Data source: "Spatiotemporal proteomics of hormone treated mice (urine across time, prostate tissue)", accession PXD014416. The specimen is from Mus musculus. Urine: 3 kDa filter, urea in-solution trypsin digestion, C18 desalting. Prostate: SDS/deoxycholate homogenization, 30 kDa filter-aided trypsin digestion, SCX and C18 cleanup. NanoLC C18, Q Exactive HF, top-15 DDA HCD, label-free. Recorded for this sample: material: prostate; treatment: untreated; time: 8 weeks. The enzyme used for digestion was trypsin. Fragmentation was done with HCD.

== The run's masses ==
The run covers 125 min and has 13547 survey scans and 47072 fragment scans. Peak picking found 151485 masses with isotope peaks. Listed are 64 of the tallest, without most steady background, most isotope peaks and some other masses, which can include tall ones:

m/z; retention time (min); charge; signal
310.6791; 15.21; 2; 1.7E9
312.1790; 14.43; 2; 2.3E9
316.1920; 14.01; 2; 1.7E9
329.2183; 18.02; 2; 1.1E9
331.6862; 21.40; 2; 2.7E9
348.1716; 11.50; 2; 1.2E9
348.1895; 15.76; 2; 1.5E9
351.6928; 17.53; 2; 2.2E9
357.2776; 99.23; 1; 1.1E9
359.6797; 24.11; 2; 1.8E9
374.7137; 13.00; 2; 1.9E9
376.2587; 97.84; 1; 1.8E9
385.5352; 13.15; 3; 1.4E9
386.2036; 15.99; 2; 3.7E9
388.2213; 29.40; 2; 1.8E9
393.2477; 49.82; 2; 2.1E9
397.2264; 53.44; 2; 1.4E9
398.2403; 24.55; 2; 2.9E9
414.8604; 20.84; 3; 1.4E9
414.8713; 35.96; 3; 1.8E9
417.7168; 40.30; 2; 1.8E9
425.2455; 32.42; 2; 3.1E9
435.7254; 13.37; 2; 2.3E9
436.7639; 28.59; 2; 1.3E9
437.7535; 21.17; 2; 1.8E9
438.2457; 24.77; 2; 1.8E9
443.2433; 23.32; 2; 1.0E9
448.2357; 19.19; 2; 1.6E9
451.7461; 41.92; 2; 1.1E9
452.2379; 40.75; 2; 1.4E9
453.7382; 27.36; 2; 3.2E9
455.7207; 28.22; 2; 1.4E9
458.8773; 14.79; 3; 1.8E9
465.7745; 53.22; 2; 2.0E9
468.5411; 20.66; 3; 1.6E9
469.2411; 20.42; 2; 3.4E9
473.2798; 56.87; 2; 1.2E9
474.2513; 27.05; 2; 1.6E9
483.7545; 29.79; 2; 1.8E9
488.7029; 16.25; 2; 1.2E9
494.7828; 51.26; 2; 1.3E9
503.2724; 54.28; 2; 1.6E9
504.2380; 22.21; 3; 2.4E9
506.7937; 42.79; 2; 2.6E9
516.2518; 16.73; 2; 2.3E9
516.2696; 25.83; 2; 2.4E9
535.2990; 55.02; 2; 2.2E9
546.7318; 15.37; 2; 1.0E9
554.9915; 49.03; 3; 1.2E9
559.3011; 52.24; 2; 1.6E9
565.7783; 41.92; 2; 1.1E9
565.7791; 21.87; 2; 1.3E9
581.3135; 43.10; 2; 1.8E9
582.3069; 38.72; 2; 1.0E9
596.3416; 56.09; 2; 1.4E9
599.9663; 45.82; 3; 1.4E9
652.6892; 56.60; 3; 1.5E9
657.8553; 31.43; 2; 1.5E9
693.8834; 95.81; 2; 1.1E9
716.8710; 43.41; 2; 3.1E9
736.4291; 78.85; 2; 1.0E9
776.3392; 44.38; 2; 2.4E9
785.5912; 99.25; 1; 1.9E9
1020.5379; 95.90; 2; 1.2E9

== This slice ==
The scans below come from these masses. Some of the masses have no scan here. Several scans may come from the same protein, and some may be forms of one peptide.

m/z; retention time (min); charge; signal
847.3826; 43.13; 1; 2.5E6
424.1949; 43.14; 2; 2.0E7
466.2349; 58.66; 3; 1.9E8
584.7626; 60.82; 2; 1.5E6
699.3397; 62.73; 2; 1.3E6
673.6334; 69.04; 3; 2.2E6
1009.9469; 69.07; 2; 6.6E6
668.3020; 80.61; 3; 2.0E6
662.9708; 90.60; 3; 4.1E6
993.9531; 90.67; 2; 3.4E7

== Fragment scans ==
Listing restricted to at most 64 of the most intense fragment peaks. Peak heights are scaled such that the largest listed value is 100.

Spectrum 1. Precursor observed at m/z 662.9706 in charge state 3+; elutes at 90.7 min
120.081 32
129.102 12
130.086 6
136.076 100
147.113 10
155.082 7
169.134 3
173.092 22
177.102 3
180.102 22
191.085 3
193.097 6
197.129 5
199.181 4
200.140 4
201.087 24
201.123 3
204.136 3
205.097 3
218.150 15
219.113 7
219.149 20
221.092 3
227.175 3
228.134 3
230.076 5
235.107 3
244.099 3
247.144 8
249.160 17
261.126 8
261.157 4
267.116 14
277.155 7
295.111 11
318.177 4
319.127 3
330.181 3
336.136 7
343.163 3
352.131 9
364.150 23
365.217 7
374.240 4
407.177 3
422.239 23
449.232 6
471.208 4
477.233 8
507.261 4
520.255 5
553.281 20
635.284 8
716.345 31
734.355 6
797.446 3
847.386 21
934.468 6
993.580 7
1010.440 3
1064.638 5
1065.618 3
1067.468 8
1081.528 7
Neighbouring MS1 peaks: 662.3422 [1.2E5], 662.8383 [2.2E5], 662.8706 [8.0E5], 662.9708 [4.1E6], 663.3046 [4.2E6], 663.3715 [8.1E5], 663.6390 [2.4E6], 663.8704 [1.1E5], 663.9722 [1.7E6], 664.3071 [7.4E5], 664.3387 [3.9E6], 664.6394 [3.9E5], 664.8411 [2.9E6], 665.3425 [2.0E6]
Likeliest peptide: AEYILNDTGYMYMGFAK
Chance of being right: 99%
Other possibilities: none in contention
Source protein: Protein-glutamine gamma-glutamyltransferase 4 (Tgm4, Q8BZH1)
Fragment ions: imm. F at 120.08, y(1)-H2O at 129.10, y(1)-NH3 at 130.09, imm. Y at 136.08, y(1) at 147.11, a(2) at 173.09, int(GF-CO) at 177.10, int(GY-CO) at 193.10, int(IL-CO) at 199.18, y(2)-H2O at 200.14, b(2) at 201.09, y(2)-NH3 at 201.12, int(GF) at 205.10, y(2) at 218.15, int(FA) at 219.11, int(GY) at 221.09, int(IL) at 227.18, int(LN) at 228.13, int(ND) at 230.08, int(YI-CO) at 249.16, int(YM-CO) at 267.12, int(YI) at 277.16, int(YM) at 295.11, int(MGF) at 336.14, int(LND) at 343.16, int(GYM) at 352.13, b(3) at 364.15, y(3) at 365.22, int(MGFA) at 407.18, y(4) at 422.24, b(4) at 477.23, y(5) at 553.28, y(6) at 716.35, y(7) at 847.39, y(8) at 1010.44, y(9) at 1067.47

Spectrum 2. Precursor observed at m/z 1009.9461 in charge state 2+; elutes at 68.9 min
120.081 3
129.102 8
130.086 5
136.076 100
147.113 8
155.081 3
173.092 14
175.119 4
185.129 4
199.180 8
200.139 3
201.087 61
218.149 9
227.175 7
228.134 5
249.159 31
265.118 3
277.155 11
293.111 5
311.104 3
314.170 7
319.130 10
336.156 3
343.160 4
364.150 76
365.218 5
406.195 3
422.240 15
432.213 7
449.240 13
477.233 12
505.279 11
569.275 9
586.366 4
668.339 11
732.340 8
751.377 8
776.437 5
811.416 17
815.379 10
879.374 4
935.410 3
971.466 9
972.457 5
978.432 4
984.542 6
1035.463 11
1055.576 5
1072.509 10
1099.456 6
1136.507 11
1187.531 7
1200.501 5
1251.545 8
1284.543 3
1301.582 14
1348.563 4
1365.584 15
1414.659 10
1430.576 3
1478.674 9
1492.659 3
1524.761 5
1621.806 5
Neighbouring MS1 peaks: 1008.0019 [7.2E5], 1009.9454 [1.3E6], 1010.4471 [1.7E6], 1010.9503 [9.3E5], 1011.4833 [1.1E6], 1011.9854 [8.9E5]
Against scan 1, the neutral mass is about 31.99 Da heavier. The peaks in common include scan 1's b(2), b(3), b(4), y(1), y(2), y(3) and y(4). Shifted by that mass: that scan's y(7) to 879.37, y(9) to 1099.46.
Likeliest peptide: AEYILNDTGYM[+15.9949]YM[+15.9949]GFAK
Chance of being right: 99%
Other possibilities: none in contention
Source protein: Protein-glutamine gamma-glutamyltransferase 4 (Tgm4, Q8BZH1)
Fragment ions: imm. F at 120.08, y(1)-H2O at 129.10, y(1)-NH3 at 130.09, imm. Y at 136.08, y(1) at 147.11, a(2) at 173.09, int(IL-CO) at 199.18, y(2)-H2O at 200.14, b(2) at 201.09, y(2) at 218.15, int(IL) at 227.18, int(LN) at 228.13, int(YI-CO) at 249.16, int(EY-CO) at 265.12, int(YI) at 277.16, int(EY) at 293.11, int(YM[+15.9949]) at 311.10, a(3) at 336.16, int(LND) at 343.16, b(3) at 364.15, y(3) at 365.22, int(EYI) at 406.20, y(4) at 422.24, a(4) at 449.24, b(4) at 477.23, y(5)-CH4SO at 505.28, y(5) at 569.28, y(6)-CH4SO at 668.34, y(6) at 732.34, y(7)-CH4SO at 815.38, y(7) at 879.37, y(8)-CH4SO at 978.43, y(9)-CH4SO at 1035.46, y(9) at 1099.46, y(10)-CH4SO at 1136.51, y(10) at 1200.50, y(12)-CH4SO at 1365.58

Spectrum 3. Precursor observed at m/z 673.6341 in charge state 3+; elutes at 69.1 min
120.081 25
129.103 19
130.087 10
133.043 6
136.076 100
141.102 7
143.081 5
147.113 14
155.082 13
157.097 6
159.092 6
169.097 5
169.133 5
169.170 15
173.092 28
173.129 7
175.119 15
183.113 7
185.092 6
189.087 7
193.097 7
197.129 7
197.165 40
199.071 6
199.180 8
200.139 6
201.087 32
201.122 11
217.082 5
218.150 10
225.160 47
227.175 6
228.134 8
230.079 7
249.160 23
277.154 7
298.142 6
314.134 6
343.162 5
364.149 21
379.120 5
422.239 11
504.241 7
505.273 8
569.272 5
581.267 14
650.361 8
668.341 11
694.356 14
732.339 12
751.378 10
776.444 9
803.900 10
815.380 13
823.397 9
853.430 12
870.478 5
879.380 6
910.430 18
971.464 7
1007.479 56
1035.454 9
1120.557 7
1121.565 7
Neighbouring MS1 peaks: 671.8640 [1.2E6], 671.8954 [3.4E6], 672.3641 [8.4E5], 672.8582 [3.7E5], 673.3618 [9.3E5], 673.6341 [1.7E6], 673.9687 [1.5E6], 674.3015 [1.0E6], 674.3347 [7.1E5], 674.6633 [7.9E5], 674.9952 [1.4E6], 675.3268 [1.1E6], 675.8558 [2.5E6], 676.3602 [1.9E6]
Same neutral mass as scan 2, at another charge and at about the same time. The peaks in common include scan 2's b(2), b(3), y(1), y(2), y(4), y(5), y(6) and y(7).
Likeliest peptide: AEYILNDTGYM[+15.9949]YM[+15.9949]GFAK
Chance of being right: 99%
Other possibilities: none in contention
Source protein: Protein-glutamine gamma-glutamyltransferase 4 (Tgm4, Q8BZH1)
Fragment ions: imm. F at 120.08, y(1)-H2O at 129.10, y(1)-NH3 at 130.09, imm. Y at 136.08, y(1) at 147.11, a(2) at 173.09, y(3)++ at 183.11, y(2)-H2O at 200.14, b(2) at 201.09, y(2)-NH3 at 201.12, y(2) at 218.15, int(LND) at 343.16, b(3) at 364.15, y(4) at 422.24, y(5)-CH4SO at 505.27, y(5) at 569.27, y(6)-CH4SO at 668.34, y(6) at 732.34, y(7)-CH4SO at 815.38, y(7) at 879.38, y(9)-CH4SO at 1035.45

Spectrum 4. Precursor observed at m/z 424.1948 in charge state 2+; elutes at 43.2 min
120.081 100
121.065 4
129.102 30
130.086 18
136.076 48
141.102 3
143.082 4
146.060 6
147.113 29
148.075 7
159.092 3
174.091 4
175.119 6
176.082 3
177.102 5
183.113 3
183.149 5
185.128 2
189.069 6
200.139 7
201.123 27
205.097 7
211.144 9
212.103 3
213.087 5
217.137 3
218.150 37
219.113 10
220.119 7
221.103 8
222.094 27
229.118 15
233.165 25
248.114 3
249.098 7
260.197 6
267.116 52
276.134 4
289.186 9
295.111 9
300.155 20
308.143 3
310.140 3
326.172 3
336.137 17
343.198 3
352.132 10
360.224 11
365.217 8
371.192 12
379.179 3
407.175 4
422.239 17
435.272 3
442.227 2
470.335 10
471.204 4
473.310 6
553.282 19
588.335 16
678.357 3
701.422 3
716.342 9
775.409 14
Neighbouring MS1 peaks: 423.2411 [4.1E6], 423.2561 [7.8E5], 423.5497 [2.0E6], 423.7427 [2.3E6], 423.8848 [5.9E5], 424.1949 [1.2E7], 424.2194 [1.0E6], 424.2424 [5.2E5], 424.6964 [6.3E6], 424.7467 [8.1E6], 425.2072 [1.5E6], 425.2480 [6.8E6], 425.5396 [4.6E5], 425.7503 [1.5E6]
Compared with scan 1, this peptide measures about 1139.51 Da lighter. Recurring here: that scan's y(1), y(2), y(3), y(4), y(5) and y(6).
Likeliest peptide: MYMGFAK
Chance of being right: 99%
Other possibilities: none in contention
Source protein: Protein-glutamine gamma-glutamyltransferase 4 (Tgm4, Q8BZH1)
Fragment ions: imm. F at 120.08, y(1)-H2O at 129.10, y(1)-NH3 at 130.09, imm. Y at 136.08, y(1) at 147.11, int(GF-CO) at 177.10, int(MG) at 189.07, y(2)-H2O at 200.14, y(2)-NH3 at 201.12, int(GF) at 205.10, y(2) at 218.15, int(FA) at 219.11, a(2) at 267.12, int(GFA) at 276.13, b(2) at 295.11, int(MGF) at 336.14, int(YMG) at 352.13, y(3) at 365.22, int(MGFA) at 407.18, y(4) at 422.24, y(5) at 553.28, y(6) at 716.34

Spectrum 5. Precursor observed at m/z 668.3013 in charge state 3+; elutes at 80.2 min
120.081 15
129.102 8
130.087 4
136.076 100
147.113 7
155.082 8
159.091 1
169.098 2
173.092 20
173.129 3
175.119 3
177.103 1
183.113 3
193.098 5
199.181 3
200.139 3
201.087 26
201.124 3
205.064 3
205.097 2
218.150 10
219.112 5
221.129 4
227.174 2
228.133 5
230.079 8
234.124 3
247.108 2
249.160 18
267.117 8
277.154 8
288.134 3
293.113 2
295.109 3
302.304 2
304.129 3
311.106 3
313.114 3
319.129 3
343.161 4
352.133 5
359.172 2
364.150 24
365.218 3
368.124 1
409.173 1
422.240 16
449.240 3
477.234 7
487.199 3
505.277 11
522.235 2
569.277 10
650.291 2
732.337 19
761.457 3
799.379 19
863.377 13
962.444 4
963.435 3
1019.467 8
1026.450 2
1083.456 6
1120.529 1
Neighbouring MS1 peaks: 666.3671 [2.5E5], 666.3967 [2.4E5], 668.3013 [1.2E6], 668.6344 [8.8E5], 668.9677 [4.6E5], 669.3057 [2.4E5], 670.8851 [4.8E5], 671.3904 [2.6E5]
Relative to scan 2, this peptide measures about 16.00 Da lighter. Shared peaks include scan 2's b(3), b(4), y(1), y(2), y(3), y(4), y(5) and y(6). Moved by the same mass: scan 2's y(7) to 863.38, y(9) to 1083.46.
Likeliest peptide: AEYILNDTGYMYM[+15.9949]GFAK
Chance of being right: 99%
Other possibilities: none in contention
Source protein: Protein-glutamine gamma-glutamyltransferase 4 (Tgm4, Q8BZH1)
Fragment ions: imm. F at 120.08, y(1)-H2O at 129.10, y(1)-NH3 at 130.09, imm. Y at 136.08, y(1) at 147.11, a(2) at 173.09, int(GF-CO) at 177.10, y(3)++ at 183.11, int(IL-CO) at 199.18, y(2)-H2O at 200.14, b(2) at 201.09, y(2)-NH3 at 201.12, int(M[+15.9949]G) at 205.06, int(GF) at 205.10, y(2) at 218.15, int(FA) at 219.11, int(IL) at 227.17, int(LN) at 228.13, int(ND) at 230.08, int(YI-CO) at 249.16, int(YM-CO) at 267.12, int(YI) at 277.15, int(EY) at 293.11, int(YM) at 295.11, int(YM[+15.9949]) at 311.11, int(LND) at 343.16, int(GYM) at 352.13, b(3) at 364.15, y(3) at 365.22, y(4) at 422.24, a(4) at 449.24, b(4) at 477.23, y(5)-CH4SO at 505.28, y(5) at 569.28, y(6) at 732.34, y(7)-CH4SO at 799.38, y(7) at 863.38, y(8)-CH4SO at 962.44, y(9)-CH4SO at 1019.47, y(8) at 1026.45, y(9) at 1083.46

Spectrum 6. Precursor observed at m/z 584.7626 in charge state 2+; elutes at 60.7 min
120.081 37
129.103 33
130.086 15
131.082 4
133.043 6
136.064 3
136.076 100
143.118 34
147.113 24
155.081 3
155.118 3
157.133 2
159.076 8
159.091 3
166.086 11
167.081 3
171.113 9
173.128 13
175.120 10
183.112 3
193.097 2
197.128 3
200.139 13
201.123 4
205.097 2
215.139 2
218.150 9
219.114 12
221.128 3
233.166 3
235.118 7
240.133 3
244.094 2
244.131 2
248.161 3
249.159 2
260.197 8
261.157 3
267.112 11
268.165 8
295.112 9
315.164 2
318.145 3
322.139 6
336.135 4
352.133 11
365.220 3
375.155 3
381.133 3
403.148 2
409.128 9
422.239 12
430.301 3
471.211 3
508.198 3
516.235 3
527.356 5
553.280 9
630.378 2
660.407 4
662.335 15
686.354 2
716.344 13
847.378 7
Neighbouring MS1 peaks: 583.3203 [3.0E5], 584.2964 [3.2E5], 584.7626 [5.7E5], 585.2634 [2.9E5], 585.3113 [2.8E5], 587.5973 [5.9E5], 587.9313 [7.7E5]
Against scan 4, this peptide measures about 321.14 Da heavier. The peaks in common include that scan's y(1), y(2), y(3), y(4), y(5) and y(6).
Likeliest peptide: TGYMYMGFAK
Chance of being right: 99%
Other possibilities: none in contention
Source protein: Protein-glutamine gamma-glutamyltransferase 4 (Tgm4, Q8BZH1)
Fragment ions: imm. F at 120.08, y(1)-H2O at 129.10, y(1)-NH3 at 130.09, a(2) at 131.08, imm. Y at 136.08, y(1) at 147.11, b(2) at 159.08, y(2)-H2O at 200.14, y(2)-NH3 at 201.12, int(GF) at 205.10, y(2) at 218.15, int(FA) at 219.11, int(YM) at 295.11, b(3) at 322.14, int(MGF) at 336.14, int(GYM) at 352.13, y(3) at 365.22, y(4) at 422.24, y(5) at 553.28, y(6) at 716.34, y(7) at 847.38

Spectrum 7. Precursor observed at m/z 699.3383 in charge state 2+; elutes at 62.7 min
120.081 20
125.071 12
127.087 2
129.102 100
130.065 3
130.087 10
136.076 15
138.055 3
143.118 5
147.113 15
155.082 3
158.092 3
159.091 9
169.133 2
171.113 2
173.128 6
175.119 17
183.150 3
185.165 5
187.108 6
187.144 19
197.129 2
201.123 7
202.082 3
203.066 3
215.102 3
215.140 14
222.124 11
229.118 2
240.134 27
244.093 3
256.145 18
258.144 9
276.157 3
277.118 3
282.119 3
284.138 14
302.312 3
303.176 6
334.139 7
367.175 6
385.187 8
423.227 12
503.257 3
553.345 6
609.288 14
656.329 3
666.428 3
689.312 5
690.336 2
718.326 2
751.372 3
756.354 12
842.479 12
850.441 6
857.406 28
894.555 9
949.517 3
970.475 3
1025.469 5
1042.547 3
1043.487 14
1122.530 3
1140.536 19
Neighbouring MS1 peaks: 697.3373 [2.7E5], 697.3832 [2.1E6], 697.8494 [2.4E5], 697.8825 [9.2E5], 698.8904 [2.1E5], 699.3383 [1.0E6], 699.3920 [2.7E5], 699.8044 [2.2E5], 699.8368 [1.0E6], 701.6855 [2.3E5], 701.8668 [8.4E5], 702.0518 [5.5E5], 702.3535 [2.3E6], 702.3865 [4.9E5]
Likeliest peptide: EKPWTFGQ[+0.9840]FEK
Chance of being right: 95%
Other possibilities: none in contention
Source protein: Protein-glutamine gamma-glutamyltransferase 4 (Tgm4, Q8BZH1)
Fragment ions: imm. F at 120.08, y(1)-H2O at 129.10, y(1)-NH3 at 130.09, y(1) at 147.11, imm. W at 159.09, b(2)-H2O at 240.13, b(2) at 258.14, y(2) at 276.16, int(FGQ[+0.9840]) at 334.14, int(PWT-H2O) at 367.18, int(PWT) at 385.19, y(3) at 423.23, y(5) at 609.29, p-H2O++ at 690.34, int(PWTFGQ[+0.9840]) at 718.33, y(6) at 756.35, y(7) at 857.41, y(8)-H2O at 1025.47, y(8) at 1043.49, b(9) at 1122.53, y(9) at 1140.54

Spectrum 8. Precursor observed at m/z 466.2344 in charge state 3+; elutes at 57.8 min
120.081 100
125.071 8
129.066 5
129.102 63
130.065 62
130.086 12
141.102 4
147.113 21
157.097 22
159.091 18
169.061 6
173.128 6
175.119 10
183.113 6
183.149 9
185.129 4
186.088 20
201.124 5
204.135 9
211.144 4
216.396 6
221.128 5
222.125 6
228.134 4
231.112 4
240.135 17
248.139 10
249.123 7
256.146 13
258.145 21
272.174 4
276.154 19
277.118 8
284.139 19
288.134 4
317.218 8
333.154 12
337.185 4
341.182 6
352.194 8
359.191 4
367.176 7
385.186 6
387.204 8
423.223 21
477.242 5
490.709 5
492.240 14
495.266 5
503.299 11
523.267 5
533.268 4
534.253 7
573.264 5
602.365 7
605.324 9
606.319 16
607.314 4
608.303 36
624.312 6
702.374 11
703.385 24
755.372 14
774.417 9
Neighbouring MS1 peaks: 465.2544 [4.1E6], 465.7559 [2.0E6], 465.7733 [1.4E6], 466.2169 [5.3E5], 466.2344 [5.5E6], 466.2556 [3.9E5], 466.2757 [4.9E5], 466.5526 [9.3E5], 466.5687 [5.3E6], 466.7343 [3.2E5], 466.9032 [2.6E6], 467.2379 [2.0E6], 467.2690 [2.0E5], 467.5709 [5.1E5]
Relative to scan 7, this peptide measures about 0.98 Da lighter. Shared peaks include that scan's b(2), y(1), y(2) and y(3). Moved by the same mass: that scan's y(5) to 608.30, y(6) to 755.37.
Likeliest peptide: EKPWTFGQFEK
Chance of being right: 99%
Other possibilities: none in contention
Source protein: Protein-glutamine gamma-glutamyltransferase 4 (Tgm4, Q8BZH1)
Fragment ions: imm. F at 120.08, y(1)-H2O at 129.10, y(1)-NH3 at 130.09, y(1) at 147.11, imm. W at 159.09, b(2)-H2O at 240.14, b(2) at 258.15, y(2) at 276.15, int(FGQ) at 333.15, b(3)-H2O at 337.19, int(PWT-H2O) at 367.18, int(PWT) at 385.19, y(3) at 423.22, b(4)-H2O at 523.27, y(4)-H2O at 533.27, y(4)-NH3 at 534.25, y(5) at 608.30, b(5)-H2O at 624.31, y(6) at 755.37
Probable second peptide in the scan: AGVTVWLGK (2+, m/z 465.77): b(2) at 129.07, y(2) at 204.14, b(3) at 228.13, y(3) at 317.22, y(4) at 503.30, y(5) at 602.37

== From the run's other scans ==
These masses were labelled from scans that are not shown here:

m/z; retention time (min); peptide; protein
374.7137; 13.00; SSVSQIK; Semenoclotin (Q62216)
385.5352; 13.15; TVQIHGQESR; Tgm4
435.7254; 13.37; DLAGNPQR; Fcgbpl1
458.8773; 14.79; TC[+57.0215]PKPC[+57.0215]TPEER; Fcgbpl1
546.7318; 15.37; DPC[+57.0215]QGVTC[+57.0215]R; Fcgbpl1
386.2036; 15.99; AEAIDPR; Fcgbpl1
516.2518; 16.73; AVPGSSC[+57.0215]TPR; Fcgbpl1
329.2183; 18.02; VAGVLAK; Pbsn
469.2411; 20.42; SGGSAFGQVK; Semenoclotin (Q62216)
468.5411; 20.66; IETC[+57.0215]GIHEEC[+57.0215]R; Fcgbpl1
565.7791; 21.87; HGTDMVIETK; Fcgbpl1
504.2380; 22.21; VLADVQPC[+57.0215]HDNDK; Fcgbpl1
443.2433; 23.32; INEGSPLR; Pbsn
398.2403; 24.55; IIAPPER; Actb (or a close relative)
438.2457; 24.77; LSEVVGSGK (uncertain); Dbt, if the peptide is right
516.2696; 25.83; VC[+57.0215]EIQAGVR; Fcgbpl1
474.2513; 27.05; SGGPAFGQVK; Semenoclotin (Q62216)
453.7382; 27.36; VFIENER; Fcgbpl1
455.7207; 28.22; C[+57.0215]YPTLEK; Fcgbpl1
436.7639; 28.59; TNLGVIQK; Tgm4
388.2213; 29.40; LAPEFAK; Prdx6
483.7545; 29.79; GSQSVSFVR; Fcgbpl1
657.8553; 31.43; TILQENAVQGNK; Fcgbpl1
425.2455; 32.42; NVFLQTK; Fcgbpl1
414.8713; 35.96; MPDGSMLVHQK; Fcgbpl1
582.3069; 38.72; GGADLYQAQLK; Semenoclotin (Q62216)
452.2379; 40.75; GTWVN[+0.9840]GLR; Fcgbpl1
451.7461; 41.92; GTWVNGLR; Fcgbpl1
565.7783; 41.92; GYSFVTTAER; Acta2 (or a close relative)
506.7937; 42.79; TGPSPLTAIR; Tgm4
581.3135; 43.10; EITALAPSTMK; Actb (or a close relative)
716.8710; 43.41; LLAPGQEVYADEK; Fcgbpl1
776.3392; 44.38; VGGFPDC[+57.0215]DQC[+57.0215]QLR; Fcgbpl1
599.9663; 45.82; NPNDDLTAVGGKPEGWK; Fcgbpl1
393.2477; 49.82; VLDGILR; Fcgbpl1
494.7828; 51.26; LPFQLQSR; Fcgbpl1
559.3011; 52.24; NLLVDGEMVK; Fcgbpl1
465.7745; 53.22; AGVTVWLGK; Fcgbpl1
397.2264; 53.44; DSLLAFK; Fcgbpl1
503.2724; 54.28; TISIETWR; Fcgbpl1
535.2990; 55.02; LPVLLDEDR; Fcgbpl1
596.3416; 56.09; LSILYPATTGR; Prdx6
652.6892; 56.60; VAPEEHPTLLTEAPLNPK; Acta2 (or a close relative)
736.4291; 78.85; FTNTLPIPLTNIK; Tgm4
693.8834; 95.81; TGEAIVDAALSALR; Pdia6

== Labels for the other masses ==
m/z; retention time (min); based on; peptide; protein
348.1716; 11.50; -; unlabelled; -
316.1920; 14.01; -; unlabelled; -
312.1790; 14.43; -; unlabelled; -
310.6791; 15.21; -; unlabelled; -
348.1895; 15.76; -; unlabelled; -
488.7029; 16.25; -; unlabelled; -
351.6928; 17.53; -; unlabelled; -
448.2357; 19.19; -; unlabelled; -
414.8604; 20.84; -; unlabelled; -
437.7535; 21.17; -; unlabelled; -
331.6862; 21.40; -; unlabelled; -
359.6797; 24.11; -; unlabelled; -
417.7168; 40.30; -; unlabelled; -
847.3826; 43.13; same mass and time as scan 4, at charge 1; MYMGFAK; Tgm4
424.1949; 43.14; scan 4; MYMGFAK; Tgm4
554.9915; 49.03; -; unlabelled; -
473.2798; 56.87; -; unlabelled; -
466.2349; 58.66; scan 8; EKPWTFGQFEK; Tgm4
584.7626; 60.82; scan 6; TGYMYMGFAK; Tgm4
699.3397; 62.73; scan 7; EKPWTFGQ[+0.9840]FEK; Tgm4
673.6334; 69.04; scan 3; AEYILNDTGYM[+15.9949]YM[+15.9949]GFAK; Tgm4
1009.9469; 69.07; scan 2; AEYILNDTGYM[+15.9949]YM[+15.9949]GFAK; Tgm4
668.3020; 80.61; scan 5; AEYILNDTGYMYM[+15.9949]GFAK; Tgm4
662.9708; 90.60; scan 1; AEYILNDTGYMYMGFAK; Tgm4
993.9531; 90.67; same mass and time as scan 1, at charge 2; AEYILNDTGYMYMGFAK; Tgm4
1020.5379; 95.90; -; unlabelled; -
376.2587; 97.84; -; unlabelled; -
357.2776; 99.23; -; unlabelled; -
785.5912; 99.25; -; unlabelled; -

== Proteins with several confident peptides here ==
- Scans 1, 2, 3, 4, 5, 6, 7 and 8: 4 peptides of Protein-glutamine gamma-glutamyltransferase 4 (Tgm4, Q8BZH1). These scans cover residues 146-162 and 166-176 of its 670 residues.